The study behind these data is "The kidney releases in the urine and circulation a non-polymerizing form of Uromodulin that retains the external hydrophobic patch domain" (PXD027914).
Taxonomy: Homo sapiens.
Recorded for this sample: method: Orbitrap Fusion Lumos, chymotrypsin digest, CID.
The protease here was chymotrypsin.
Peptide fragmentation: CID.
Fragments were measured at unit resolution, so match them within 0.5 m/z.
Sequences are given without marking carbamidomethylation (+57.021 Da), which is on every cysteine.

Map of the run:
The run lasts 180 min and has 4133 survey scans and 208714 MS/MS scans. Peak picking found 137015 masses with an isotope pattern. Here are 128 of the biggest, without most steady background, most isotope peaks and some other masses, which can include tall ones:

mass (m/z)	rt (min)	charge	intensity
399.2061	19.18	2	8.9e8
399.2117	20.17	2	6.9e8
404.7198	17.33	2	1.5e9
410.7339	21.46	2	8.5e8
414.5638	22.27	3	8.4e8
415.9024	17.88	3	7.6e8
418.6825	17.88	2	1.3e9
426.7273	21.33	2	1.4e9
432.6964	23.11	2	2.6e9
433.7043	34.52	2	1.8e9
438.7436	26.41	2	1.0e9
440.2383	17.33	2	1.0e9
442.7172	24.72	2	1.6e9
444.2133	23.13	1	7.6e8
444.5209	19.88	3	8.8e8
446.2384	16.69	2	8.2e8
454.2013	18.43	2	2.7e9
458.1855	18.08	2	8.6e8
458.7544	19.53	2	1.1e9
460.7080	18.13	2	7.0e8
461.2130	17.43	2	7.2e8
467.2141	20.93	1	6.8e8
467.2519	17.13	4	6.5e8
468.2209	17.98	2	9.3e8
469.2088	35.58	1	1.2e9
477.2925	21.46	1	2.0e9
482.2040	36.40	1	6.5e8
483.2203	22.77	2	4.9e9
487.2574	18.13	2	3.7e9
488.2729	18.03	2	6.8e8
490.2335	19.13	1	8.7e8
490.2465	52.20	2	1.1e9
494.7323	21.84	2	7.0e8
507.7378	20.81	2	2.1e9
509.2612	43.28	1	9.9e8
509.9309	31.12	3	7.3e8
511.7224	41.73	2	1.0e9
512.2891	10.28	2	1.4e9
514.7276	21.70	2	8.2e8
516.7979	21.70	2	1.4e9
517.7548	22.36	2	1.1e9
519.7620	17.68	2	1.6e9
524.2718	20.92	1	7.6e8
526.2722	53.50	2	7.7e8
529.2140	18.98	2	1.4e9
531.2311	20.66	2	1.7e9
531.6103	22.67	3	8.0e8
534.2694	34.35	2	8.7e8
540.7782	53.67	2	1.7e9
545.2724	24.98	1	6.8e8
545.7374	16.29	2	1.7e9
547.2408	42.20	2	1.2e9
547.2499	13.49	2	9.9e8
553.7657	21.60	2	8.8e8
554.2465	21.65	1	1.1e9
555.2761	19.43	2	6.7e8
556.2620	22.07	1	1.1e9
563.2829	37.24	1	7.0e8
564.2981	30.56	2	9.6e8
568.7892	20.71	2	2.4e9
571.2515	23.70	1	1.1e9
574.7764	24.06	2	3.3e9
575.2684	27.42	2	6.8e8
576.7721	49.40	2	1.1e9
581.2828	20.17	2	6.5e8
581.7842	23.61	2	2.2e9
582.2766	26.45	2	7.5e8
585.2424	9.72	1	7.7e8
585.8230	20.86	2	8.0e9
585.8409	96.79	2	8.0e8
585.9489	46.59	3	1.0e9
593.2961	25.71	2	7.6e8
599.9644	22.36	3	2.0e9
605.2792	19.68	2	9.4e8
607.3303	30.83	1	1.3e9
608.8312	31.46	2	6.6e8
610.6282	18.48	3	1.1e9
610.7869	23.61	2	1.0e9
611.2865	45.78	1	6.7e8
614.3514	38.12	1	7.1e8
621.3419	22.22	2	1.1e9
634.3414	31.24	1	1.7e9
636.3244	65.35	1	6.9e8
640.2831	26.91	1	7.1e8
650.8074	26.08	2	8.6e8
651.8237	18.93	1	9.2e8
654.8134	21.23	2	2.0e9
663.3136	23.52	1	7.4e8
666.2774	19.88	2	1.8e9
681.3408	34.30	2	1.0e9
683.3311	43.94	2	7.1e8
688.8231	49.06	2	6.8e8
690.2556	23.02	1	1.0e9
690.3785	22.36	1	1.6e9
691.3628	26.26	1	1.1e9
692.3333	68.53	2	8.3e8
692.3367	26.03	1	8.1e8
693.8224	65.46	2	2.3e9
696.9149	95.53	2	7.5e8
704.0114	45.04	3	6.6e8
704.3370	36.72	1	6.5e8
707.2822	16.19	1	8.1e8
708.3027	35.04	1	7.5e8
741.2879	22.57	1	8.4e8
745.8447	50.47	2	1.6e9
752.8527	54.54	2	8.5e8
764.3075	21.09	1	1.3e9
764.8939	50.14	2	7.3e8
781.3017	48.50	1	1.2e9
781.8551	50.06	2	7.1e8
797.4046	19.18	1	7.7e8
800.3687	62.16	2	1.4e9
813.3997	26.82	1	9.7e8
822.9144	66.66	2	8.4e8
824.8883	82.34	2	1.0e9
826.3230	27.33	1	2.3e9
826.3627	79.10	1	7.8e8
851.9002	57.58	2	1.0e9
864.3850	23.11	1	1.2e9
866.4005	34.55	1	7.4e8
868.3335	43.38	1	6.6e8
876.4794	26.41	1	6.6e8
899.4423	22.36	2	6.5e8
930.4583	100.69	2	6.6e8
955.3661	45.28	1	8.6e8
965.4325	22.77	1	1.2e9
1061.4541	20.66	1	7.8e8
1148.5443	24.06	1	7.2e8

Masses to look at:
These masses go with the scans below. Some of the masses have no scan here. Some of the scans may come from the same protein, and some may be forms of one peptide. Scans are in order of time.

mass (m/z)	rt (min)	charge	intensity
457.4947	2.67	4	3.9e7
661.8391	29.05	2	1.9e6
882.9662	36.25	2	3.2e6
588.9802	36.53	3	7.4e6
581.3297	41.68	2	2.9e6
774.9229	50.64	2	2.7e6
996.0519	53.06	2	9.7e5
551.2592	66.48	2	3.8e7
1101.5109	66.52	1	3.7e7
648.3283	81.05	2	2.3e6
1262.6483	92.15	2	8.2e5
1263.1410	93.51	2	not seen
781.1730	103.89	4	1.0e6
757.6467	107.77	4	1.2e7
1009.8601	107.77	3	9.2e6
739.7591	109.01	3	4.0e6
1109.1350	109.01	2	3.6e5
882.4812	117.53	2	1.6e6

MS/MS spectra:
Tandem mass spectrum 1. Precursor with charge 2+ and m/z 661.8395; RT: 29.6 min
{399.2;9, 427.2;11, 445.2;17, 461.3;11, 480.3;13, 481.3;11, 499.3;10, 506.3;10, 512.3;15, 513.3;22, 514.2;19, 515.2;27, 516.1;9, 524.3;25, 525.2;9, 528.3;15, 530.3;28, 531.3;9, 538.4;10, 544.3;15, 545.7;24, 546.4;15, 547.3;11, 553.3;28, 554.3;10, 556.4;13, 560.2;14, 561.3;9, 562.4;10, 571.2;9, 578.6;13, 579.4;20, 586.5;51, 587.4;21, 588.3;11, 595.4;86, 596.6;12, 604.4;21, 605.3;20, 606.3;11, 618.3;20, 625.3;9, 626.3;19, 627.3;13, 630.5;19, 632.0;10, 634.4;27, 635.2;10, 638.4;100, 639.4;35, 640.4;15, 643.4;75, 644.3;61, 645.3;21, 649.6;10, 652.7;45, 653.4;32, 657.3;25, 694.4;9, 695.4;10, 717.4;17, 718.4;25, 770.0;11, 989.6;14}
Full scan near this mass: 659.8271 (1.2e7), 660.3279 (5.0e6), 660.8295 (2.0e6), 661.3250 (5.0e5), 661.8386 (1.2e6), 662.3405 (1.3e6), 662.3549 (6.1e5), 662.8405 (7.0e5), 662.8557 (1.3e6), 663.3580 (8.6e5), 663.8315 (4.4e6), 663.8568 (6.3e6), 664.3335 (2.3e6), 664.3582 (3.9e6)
Fragment ions: y5 at 560.2, y6 at 657.3, b5 at 553.3, b9 at 989.6, b11++ at 595.4, p-H2O++ at 652.7, b5 M+1 at 554.3
Call: ARNPNLPPETVD
Assignment confidence: confident, 99%
Protein: Apolipoprotein D (APOD, P05090)

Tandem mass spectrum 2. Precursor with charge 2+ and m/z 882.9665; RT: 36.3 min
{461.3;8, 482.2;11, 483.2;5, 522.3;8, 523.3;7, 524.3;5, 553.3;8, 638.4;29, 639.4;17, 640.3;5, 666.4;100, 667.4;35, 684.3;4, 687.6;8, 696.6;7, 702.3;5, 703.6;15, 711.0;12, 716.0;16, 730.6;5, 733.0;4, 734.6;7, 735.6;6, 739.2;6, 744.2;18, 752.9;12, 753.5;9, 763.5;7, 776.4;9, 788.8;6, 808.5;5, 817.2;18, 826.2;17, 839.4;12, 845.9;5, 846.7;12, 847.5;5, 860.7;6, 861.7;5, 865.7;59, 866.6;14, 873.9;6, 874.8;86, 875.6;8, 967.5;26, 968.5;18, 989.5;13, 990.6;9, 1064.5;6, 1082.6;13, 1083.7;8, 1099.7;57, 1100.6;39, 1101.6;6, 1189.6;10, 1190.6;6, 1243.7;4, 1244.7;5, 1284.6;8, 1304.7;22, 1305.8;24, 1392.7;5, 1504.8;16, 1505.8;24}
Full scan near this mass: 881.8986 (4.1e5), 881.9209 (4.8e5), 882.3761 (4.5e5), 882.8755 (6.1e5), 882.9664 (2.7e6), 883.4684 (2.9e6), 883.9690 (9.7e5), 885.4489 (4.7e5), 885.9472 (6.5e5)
Relative to scan 1, this peptide measures about 442.25 Da heavier. Shared peaks include scan 1's b5 and b9. Shifted by that mass: that scan's y6 to 1099.7 (y10 here).
Fragment ions: y4 at 461.3, y7 at 776.4, y10 at 1099.7, b5 at 553.3, b6 at 666.4, b7 at 763.5, b9 at 989.5, b11 at 1189.6, b12 at 1304.7, b14 at 1504.8, b14++ at 752.9, b15++ at 817.2, y10-NH3 at 1082.6, y13-H2O++ at 703.6, a6 at 638.4, b6 M+1 at 667.4, b9 M+1 at 990.6, y10-NH3 M+1 at 1083.7, y10 M+1 at 1100.6, b11 M+1 at 1190.6
Call: ARNPNLPPETVDSLKN
Assignment confidence: confident, 99%
Protein: Apolipoprotein D (APOD, P05090)

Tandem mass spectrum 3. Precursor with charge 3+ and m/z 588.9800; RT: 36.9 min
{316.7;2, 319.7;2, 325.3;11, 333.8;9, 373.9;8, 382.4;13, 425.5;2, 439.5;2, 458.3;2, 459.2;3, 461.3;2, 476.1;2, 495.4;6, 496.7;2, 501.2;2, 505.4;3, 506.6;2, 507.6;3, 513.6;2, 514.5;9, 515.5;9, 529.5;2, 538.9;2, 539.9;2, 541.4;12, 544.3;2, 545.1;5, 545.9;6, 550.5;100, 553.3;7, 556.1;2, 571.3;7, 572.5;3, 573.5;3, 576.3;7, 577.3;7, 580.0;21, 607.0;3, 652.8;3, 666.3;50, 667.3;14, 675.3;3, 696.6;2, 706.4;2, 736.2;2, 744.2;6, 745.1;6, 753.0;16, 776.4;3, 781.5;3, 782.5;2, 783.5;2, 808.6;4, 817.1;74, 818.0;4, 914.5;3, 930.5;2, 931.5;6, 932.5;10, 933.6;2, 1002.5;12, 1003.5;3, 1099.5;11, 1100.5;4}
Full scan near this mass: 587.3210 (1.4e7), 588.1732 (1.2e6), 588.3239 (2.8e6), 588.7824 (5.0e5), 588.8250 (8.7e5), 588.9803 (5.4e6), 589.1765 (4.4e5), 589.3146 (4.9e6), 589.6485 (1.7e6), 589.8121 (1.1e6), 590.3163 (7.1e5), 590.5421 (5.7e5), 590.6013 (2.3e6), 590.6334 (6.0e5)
The same neutral mass as scan 2, at another charge. The peaks in common include scan 2's b5, b6, b14++, b15++, y4, y7 and y10.
Fragment ions: y4 at 461.3, y5 at 576.3, y6 at 675.3, y7 at 776.4, y9 at 1002.5, y10 at 1099.5, y10++ at 550.5, y11++ at 607.0, b5 at 553.3, b6 at 666.3, b6++ at 333.8, b7++ at 382.4, b9++ at 495.4, b10++ at 545.9, b12++ at 652.8, b14++ at 753.0, b15++ at 817.1, y10-H2O++ at 541.4, b6 M+1 at 667.3, y9 M+1 at 1003.5, y10 M+1 at 1100.5
Call: ARNPNLPPETVDSLKN
Assignment confidence: confident, 99%
Protein: Apolipoprotein D (APOD, P05090)

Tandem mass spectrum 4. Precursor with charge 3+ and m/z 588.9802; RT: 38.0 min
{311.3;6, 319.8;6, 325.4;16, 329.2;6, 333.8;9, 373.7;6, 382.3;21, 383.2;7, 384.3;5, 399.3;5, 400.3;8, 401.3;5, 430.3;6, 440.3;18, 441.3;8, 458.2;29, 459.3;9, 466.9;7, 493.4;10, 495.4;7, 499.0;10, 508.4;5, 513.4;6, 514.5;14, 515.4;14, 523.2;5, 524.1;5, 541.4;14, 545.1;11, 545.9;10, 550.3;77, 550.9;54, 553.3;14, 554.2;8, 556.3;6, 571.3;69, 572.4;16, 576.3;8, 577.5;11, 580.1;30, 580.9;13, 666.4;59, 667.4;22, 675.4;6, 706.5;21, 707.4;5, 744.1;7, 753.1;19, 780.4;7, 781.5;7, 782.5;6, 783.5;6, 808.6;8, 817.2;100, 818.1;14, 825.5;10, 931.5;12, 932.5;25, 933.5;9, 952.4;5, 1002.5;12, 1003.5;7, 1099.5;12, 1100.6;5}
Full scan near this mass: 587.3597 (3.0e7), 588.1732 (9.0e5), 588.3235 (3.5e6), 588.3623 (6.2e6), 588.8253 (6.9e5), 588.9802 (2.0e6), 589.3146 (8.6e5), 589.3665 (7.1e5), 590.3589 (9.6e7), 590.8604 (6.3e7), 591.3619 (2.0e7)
Same neutral mass as scan 2, in a different charge state, but 2 min later. Shared peaks include scan 2's b5, b6, b14++, b15++ and y10.
Fragment ions: y5 at 576.3, y6 at 675.4, y9 at 1002.5, y10 at 1099.5, y10++ at 550.3, b5 at 553.3, b6 at 666.4, b6++ at 333.8, b7++ at 382.3, b9++ at 495.4, b14++ at 753.1, b15++ at 817.2, y10-H2O++ at 541.4, b6 M+1 at 667.4, y9 M+1 at 1003.5, y10 M+1 at 1100.6
Call: ARNPNLPPETVDSLKN
Assignment confidence: confident, 99%
Protein: Apolipoprotein D (APOD, P05090)

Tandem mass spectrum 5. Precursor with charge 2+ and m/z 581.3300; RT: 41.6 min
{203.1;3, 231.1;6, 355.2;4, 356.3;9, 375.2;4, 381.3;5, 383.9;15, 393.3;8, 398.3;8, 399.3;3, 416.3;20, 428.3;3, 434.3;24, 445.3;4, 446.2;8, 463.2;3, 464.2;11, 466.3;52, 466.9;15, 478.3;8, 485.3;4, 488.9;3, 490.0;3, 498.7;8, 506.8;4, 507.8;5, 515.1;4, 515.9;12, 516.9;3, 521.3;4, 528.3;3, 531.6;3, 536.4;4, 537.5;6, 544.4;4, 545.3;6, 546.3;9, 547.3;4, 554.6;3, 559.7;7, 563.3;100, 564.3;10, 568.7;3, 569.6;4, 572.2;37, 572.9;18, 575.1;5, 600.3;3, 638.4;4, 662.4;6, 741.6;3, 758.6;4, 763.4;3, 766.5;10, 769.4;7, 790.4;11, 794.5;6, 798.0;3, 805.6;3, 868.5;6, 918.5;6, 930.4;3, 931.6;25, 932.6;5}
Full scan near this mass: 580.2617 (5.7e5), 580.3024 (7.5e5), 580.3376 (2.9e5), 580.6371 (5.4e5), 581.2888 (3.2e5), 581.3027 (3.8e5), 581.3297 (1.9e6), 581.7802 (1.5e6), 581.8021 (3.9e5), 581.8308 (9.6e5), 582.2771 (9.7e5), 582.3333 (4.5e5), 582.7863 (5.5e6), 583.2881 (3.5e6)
Fragment ions: y3 at 393.3, y8 at 931.6, y8++ at 466.3, b2 at 231.1, b7 at 769.4, b8 at 868.5, b4-H2O at 381.3, a2 at 203.1, p-H2O++ at 572.2, y8 M+1 at 932.6
Call: TEPAKLEVKF
Assignment confidence: confident, 98%
Protein: Apolipoprotein D (APOD, P05090)

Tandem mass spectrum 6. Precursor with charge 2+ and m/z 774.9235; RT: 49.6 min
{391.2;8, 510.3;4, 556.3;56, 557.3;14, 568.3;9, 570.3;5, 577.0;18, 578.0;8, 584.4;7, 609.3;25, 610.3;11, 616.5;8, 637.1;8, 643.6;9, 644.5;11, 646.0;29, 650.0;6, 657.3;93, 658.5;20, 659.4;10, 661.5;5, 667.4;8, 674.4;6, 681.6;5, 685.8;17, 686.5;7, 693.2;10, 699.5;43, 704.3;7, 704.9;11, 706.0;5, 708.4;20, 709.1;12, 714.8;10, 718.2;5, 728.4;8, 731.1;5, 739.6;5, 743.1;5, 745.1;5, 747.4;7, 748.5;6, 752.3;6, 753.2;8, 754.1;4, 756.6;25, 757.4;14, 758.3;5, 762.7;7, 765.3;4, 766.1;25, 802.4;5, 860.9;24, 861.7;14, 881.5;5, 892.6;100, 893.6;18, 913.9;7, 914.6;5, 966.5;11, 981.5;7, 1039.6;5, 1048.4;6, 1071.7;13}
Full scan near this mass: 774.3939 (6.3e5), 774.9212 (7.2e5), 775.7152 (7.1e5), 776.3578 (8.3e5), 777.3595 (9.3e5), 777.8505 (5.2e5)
Fragment ions: y6 at 657.3, y9 at 981.5, b5 at 568.3, b8 at 892.6, b13++ at 708.4, b13-H2O++ at 699.5, p-H2O++ at 766.1, b8 M+1 at 893.6
Call: ILARNPNLPPETVD
Assignment confidence: fairly confident, 90%
Protein: Apolipoprotein D (APOD, P05090)

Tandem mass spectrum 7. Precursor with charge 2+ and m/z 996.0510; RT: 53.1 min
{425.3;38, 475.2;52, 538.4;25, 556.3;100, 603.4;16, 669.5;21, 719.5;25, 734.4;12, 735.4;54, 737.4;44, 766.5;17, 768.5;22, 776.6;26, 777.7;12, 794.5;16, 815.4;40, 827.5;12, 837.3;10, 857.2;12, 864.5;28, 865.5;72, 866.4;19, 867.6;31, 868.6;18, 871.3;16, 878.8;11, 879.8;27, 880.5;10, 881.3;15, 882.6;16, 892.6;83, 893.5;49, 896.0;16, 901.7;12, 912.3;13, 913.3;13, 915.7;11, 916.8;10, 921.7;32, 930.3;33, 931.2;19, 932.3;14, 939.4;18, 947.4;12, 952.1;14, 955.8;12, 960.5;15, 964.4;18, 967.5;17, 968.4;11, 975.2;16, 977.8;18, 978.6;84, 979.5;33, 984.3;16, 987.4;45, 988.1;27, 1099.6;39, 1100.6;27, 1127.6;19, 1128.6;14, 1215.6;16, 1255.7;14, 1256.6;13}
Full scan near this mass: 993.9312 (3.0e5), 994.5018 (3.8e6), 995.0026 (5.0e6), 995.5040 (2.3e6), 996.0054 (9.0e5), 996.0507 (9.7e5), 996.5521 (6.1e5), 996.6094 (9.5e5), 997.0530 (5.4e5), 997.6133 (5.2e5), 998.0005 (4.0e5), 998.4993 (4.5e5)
Against scan 2, the neutral mass is about 226.17 Da heavier. The peaks in common include that scan's y7 and y10. Moved by the same mass: scan 2's b6 to 892.6 (b8 here), b9 to 1215.6 (b11 here).
Fragment ions: y7 at 776.6, y10 at 1099.6, b8 at 892.6, b11 at 1215.6, a8 at 864.5, p-H2O++ at 987.4, y7 M+1 at 777.7, b8 M+1 at 893.5, y10 M+1 at 1100.6
Call: ILARNPNLPPETVDSLKN
Assignment confidence: leaning, 80%
Other possibilities: something else (doubtful, 20%)
Protein: Apolipoprotein D (APOD, P05090), if the peptide is right

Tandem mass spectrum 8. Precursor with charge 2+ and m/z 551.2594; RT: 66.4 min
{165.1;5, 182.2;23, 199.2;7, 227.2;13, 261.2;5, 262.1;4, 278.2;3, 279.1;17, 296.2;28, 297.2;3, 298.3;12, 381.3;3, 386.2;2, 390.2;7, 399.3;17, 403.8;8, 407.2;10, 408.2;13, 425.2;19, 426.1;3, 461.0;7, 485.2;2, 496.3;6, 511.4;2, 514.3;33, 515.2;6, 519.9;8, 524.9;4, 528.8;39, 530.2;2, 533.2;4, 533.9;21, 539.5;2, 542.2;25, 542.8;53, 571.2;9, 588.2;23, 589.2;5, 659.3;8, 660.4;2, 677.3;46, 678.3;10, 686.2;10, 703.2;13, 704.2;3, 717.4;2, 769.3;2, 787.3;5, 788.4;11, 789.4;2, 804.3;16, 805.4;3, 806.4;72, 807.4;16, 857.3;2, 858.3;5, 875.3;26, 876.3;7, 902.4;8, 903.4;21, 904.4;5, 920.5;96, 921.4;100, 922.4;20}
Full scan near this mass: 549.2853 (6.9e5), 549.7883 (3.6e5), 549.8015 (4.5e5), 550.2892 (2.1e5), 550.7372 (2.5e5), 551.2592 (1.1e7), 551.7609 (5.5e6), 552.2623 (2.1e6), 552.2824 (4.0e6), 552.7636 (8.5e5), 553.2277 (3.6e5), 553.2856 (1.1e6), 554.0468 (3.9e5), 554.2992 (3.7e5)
Fragment ions: y1 at 182.2, y2 at 296.2, y3 at 425.2, y4 at 588.2, y5 at 703.2, y6 at 804.3, y7 at 875.3, b2 at 227.2, b3 at 298.3, b4 at 399.3, b5 at 514.3, b6 at 677.3, b7 at 806.4, b8 at 920.5, y1-NH3 at 165.1, y2-H2O at 278.2, y2-NH3 at 279.1, y3-H2O at 407.2, y3-NH3 at 408.2, y4-NH3 at 571.2, y5-NH3 at 686.2, y6-NH3 at 787.3, y7-H2O at 857.3, y7-NH3 at 858.3, b4-H2O at 381.3, b5-H2O at 496.3, b6-H2O at 659.3, b7-H2O at 788.4, b8-H2O at 902.4, b8-NH3 at 903.4, a2 at 199.2, p-H2O++ at 542.2, y3 M+1 at 426.1, b5 M+1 at 515.2, y4 M+1 at 589.2, b6-H2O M+1 at 660.4, b6 M+1 at 678.3, y5 M+1 at 704.2, b7-H2O M+1 at 789.4, y6 M+1 at 805.4, b7 M+1 at 807.4, y7 M+1 at 876.3, b8-NH3 M+1 at 904.4
Call: ILATDYENY
Assignment confidence: confident, 99%
Protein: Apolipoprotein D (APOD, P05090)

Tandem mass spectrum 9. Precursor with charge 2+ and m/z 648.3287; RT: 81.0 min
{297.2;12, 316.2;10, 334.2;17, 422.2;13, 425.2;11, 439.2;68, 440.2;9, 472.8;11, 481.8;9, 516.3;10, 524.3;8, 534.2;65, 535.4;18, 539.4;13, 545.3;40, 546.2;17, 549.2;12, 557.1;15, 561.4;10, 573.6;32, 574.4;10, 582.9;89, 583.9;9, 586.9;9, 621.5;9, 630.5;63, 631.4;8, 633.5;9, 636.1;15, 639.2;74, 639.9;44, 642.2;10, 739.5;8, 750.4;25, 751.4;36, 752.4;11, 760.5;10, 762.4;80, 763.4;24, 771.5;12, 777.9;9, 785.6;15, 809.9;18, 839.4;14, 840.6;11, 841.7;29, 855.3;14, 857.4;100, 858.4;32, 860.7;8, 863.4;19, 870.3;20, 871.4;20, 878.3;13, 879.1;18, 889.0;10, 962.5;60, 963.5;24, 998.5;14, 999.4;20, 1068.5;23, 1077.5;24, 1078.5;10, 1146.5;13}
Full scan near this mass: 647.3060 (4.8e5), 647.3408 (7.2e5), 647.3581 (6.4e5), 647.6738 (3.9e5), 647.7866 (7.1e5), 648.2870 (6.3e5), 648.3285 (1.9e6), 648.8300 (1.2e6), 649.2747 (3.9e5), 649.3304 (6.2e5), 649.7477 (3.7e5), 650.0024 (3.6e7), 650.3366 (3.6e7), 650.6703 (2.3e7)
Fragment ions: y3 at 334.2, y5 at 534.2, y7 at 760.5, y8 at 857.4, b4 at 439.2, b7 at 762.4, b8 at 863.4, b9 at 962.5, b10 at 1077.5, y3-H2O at 316.2, y8-H2O at 839.4, b4-NH3 at 422.2, b11-H2O at 1146.5, p-H2O++ at 639.2, b4 M+1 at 440.2, y5 M+1 at 535.4, b7 M+1 at 763.4, y8 M+1 at 858.4, b9 M+1 at 963.5, b10 M+1 at 1078.5
Call: NPNLPPETVDSL
Assignment confidence: confident, 99%
Protein: Apolipoprotein D (APOD, P05090)

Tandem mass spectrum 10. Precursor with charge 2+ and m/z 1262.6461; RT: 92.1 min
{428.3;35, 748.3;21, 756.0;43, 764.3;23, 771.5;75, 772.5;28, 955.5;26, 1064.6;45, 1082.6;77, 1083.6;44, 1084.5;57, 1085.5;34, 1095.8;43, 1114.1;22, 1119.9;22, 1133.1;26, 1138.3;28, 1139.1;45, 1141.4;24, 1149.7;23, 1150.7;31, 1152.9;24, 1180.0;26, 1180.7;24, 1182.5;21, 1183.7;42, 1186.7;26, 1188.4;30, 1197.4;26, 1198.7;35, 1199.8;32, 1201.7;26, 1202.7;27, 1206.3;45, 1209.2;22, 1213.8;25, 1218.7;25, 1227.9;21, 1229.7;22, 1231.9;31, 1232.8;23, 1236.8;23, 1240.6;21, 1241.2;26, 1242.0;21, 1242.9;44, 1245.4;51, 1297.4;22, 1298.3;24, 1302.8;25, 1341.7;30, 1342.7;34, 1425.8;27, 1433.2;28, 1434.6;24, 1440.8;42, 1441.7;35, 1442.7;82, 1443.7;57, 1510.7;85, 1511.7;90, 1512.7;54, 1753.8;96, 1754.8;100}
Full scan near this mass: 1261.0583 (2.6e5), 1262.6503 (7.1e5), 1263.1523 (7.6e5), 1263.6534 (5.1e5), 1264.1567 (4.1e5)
Fragment ions: y4 at 428.3, y7 at 771.5, y10 at 1082.6, y11 at 1183.7, y14 at 1440.8, b9 at 955.5, b10 at 1084.5, b13 at 1341.7, b14 at 1442.7, b17 at 1753.8, b22++ at 1133.1, y10-H2O at 1064.6, b14-NH3 at 1425.8, y7 M+1 at 772.5, y10 M+1 at 1083.6, b10 M+1 at 1085.5, y14 M+1 at 1441.7, b14 M+1 at 1443.7, b17 M+1 at 1754.8
Call: RADGTVNQIEGEATPVN[Deamidated]LTEPAKL
Assignment confidence: fairly confident, 90%
Protein: Apolipoprotein D (APOD, P05090)

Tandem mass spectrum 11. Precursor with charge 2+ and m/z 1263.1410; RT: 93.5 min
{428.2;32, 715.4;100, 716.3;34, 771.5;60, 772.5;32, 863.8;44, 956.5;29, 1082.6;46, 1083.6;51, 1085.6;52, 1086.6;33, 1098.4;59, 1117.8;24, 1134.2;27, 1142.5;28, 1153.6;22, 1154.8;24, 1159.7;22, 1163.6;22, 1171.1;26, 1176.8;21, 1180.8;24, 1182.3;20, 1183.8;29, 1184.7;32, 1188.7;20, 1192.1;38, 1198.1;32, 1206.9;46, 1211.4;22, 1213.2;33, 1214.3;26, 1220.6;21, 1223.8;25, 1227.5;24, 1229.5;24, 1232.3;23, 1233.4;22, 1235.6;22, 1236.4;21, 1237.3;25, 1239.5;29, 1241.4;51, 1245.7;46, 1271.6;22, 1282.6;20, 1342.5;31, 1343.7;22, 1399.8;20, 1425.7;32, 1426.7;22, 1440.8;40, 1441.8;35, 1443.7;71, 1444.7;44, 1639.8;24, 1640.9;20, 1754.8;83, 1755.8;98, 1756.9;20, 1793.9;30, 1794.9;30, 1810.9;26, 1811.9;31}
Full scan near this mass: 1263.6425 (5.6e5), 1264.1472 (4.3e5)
Against scan 10, the neutral mass is about 0.99 Da heavier. Recurring here: scan 10's y4, y7, y10, y11 and y14.
Fragment ions: y4 at 428.2, y7 at 771.5, y10 at 1082.6, y11 at 1183.8, y14 at 1440.8, y17 at 1810.9, b7 at 715.4, b9 at 956.5, b10 at 1085.6, b11 at 1142.5, b12 at 1271.6, b13 at 1342.5, b14 at 1443.7, b16 at 1639.8, b17 at 1754.8, y17-NH3 at 1793.9, b14-H2O at 1425.7, b7 M+1 at 716.3, y7 M+1 at 772.5, b10 M+1 at 1086.6, b13 M+1 at 1343.7, y14 M+1 at 1441.8, b14 M+1 at 1444.7, b16 M+1 at 1640.9, b17 M+1 at 1755.8, y17-NH3 M+1 at 1794.9, y17 M+1 at 1811.9
Call: RADGTVN[Deamidated]QIEGEATPVN[Deamidated]LTEPAKL
Assignment confidence: fairly confident, 95%
Protein: Apolipoprotein D (APOD, P05090)

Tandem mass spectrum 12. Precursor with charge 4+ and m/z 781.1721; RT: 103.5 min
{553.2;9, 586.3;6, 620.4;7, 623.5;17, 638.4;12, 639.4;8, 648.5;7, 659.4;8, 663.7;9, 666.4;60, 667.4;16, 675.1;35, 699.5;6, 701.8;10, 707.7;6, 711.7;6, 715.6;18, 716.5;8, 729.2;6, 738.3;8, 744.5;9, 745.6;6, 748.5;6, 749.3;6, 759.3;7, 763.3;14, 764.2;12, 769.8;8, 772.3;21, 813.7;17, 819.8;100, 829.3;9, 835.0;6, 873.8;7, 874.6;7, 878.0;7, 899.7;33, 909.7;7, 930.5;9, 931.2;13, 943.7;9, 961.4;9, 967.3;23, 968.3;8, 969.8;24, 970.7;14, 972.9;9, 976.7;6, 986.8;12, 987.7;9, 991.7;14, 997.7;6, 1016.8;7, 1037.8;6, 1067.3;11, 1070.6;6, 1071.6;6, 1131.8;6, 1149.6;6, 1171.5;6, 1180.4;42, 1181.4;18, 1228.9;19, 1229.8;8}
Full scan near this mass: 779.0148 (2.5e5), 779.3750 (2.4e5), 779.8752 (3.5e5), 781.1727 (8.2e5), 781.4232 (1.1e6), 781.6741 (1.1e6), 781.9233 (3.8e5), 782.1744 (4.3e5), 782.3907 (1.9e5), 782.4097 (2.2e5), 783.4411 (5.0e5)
Relative to scan 4, this peptide measures about 1356.74 Da heavier. Recurring here: scan 4's b5 and b6. Moved by the same mass, divided by the ion's charge: that scan's y10++ to 1228.9 (y22++ here).
Fragment ions: y5 at 620.4, y8 at 961.4, y10 at 1149.6, y16++ at 909.7, y17++ at 967.3, y18++ at 1016.8, y19++ at 1067.3, y21++ at 1180.4, y22++ at 1228.9, y22+++ at 819.8, b5 at 553.2, b6 at 666.4, b7 at 763.3, b17++ at 930.5, b19++ at 1037.8, b27+++ at 991.7, a6 at 638.4, b6 M+1 at 667.4
Call: ARNPNLPPETVDSLKNILTSNNIDVKKM
Assignment confidence: confident, 99%
Protein: Apolipoprotein D (APOD, P05090)

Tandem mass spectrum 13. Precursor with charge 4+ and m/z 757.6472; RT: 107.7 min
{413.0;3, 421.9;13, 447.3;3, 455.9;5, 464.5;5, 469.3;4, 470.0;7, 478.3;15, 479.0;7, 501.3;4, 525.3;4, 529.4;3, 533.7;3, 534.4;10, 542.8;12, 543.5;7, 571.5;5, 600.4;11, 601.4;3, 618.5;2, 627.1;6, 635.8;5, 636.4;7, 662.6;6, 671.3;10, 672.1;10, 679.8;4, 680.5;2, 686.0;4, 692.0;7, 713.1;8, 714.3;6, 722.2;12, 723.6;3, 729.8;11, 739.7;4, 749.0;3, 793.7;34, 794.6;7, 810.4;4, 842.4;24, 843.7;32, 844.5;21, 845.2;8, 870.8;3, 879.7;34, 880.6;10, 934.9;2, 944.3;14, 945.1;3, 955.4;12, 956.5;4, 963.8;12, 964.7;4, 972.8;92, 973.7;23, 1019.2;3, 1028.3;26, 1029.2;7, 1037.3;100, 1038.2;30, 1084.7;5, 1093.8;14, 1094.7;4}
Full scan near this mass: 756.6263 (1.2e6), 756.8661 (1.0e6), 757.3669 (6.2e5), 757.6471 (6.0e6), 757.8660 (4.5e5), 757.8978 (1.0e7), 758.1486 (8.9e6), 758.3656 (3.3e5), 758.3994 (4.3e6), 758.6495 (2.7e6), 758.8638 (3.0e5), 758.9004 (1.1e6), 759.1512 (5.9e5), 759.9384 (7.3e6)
Fragment ions: y14++ at 793.7, y16++ at 879.7, y17++ at 944.3, y18++ at 972.8, y19++ at 1037.3, y20++ at 1093.8, y20+++ at 729.8, b5 at 501.3, b6 at 600.4, b8 at 842.4, b8++ at 421.9, b9 at 955.4, b9++ at 478.3, b10++ at 542.8, b13++ at 671.3, b14++ at 722.2, y19-H2O++ at 1028.3, b6 M+1 at 601.4, b9 M+1 at 956.5
Call: RADGTVNQIEGEATPVN[Deamidated]LTEPAKLEVKF
Assignment confidence: tentative, 40%
Other possibilities: something else (tentative, 60%)
Protein: Apolipoprotein D (APOD, P05090), if the peptide is right

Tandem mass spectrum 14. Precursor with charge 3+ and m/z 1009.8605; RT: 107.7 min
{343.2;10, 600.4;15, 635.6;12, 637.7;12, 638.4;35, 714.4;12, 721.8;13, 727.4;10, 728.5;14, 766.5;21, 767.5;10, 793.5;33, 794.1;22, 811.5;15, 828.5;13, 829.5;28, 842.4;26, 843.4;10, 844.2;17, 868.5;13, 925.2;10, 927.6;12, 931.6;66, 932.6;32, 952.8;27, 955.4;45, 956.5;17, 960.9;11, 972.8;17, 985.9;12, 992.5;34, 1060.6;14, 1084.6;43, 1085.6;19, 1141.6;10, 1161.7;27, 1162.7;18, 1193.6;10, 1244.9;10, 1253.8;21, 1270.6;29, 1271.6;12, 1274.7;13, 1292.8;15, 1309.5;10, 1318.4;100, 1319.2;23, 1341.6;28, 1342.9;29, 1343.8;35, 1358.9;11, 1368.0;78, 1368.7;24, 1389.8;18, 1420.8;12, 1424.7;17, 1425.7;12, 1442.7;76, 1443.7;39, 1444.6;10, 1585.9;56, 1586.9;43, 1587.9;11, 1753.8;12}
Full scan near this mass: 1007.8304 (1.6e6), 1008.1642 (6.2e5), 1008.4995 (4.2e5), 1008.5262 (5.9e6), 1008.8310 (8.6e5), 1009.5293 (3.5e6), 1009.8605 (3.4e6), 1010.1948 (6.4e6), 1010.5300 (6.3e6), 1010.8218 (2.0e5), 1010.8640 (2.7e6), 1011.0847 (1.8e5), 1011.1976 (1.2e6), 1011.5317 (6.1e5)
Compared with scan 10, this peptide measures about 503.28 Da heavier. Shared peaks include scan 10's b9, b10, b13, b14 and b17. Shifted by that mass: scan 10's y4 to 931.6 (y8 here), y7 to 1274.7 (y11 here), y10 to 1585.9 (y14 here).
Fragment ions: y8 at 931.6, y9 at 1060.6, y10 at 1161.7, y11 at 1274.7, y12 at 1389.8, y14 at 1585.9, y14++ at 793.5, y15++ at 844.2, y18++ at 972.8, b3 at 343.2, b6 at 600.4, b7 at 714.4, b8 at 842.4, b9 at 955.4, b10 at 1084.6, b11 at 1141.6, b12 at 1270.6, b13 at 1341.6, b14 at 1442.7, b14++ at 721.8, b17 at 1753.8, b24++ at 1253.8, b25++ at 1318.4, b26++ at 1368.0, b14-H2O at 1424.7, b17-H2O++ at 868.5, b18-H2O++ at 925.2, b26-H2O++ at 1358.9, b8 M+1 at 843.4, y8 M+1 at 932.6, b9 M+1 at 956.5, b10 M+1 at 1085.6, y10 M+1 at 1162.7, b12 M+1 at 1271.6, b14-H2O M+1 at 1425.7, b14 M+1 at 1443.7, y14 M+1 at 1586.9
Call: RADGTVNQIEGEATPVN[Deamidated]LTEPAKLEVKF
Assignment confidence: confident, 99%
Protein: Apolipoprotein D (APOD, P05090)

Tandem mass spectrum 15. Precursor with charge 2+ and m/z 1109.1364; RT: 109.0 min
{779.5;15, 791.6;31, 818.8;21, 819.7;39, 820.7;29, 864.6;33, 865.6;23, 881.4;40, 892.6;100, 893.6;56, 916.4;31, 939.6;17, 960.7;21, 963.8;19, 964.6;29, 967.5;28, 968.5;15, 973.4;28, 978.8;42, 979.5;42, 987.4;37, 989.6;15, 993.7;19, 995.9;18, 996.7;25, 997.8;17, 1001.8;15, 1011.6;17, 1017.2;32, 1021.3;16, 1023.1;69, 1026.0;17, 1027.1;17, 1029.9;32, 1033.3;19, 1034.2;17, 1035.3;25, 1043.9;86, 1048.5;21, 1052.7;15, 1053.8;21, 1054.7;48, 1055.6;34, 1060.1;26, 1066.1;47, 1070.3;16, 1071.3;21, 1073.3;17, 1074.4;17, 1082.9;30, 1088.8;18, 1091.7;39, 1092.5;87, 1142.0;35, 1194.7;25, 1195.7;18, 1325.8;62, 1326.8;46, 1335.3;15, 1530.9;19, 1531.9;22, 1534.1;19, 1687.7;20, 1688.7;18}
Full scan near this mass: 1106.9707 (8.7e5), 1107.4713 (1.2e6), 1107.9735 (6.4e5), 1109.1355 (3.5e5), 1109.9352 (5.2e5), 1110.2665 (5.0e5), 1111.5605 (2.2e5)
Fragment ions: y12 at 1325.8, y17++ at 960.7, y19++ at 1052.7, b7 at 779.5, b8 at 892.6, b9 at 989.6, b14 at 1530.9, b8 M+1 at 893.6, y12 M+1 at 1326.8, b14 M+1 at 1531.9
Call: ILARNPNLPPETVDSLKNIL
Assignment confidence: confident, 99%
Protein: Apolipoprotein D (APOD, P05090)

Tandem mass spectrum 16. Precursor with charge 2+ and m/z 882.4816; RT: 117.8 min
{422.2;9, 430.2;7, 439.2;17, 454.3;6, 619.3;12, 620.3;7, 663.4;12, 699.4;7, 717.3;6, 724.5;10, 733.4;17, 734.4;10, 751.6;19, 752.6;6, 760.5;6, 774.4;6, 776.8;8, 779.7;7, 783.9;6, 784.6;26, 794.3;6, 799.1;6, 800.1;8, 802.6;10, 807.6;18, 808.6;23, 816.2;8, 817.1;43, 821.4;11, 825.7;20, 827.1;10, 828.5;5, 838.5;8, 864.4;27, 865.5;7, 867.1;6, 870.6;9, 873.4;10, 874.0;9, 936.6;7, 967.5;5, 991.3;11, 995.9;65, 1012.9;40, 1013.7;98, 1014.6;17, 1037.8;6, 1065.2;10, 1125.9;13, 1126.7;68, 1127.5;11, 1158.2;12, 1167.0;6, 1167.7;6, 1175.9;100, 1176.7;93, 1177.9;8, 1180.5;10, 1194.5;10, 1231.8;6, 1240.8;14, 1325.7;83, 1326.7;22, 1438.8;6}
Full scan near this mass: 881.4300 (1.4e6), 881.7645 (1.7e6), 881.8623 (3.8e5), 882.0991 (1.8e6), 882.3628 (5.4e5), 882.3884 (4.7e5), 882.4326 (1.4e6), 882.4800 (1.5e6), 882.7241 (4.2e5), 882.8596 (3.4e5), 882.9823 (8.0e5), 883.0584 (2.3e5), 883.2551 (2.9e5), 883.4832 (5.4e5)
Against scan 15, this peptide measures about 453.31 Da lighter. Recurring here: that scan's y12. Moved by the same mass, divided by the ion's charge: that scan's b8 to 439.2 (b4 here), y19++ to 825.7 (y15++ here).
Fragment ions: y7 at 802.6, y12 at 1325.7, y12++ at 663.4, y13 at 1438.8, y15++ at 825.7, b4 at 439.2, b15++ at 817.1, y7-H2O at 784.6, b4-NH3 at 422.2, p-H2O++ at 873.4, y12 M+1 at 1326.7
Call: NPNLPPETVDSLKNIL
Assignment confidence: fairly confident, 90%
Protein: Apolipoprotein D (APOD, P05090)

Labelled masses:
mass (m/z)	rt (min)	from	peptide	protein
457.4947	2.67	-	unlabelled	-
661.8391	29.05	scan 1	ARNPNLPPETVD	APOD
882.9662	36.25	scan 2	ARNPNLPPETVDSLKN	APOD
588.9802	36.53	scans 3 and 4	ARNPNLPPETVDSLKN	APOD
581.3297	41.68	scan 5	TEPAKLEVKF	APOD
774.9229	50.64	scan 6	ILARNPNLPPETVD	APOD
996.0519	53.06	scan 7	ILARNPNLPPETVDSLKN (uncertain)	APOD, if the peptide is right
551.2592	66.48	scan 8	ILATDYENY	APOD
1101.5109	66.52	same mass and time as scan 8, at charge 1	ILATDYENY	APOD
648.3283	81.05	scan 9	NPNLPPETVDSL	APOD
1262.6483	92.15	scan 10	RADGTVNQIEGEATPVN[Deamidated]LTEPAKL	APOD
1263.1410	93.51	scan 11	RADGTVN[Deamidated]QIEGEATPVN[Deamidated]LTEPAKL	APOD
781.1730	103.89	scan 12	ARNPNLPPETVDSLKNILTSNNIDVKKM	APOD
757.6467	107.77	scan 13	RADGTVNQIEGEATPVN[Deamidated]LTEPAKLEVKF (only a guess)	APOD, if the peptide is right
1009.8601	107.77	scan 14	RADGTVNQIEGEATPVN[Deamidated]LTEPAKLEVKF	APOD
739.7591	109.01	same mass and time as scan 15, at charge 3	ILARNPNLPPETVDSLKNIL	APOD
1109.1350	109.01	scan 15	ILARNPNLPPETVDSLKNIL	APOD
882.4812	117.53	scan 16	NPNLPPETVDSLKNIL	APOD

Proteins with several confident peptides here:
- Scans 1, 2, 3, 4, 5, 6, 8, 9, 10, 11, 12, 14, 15 and 16: 11 peptides of Apolipoprotein D (APOD, P05090). These scans cover residues 82-109, 120-128 and 148-177 of its 189 residues. Scans 7 and 13 may belong here too.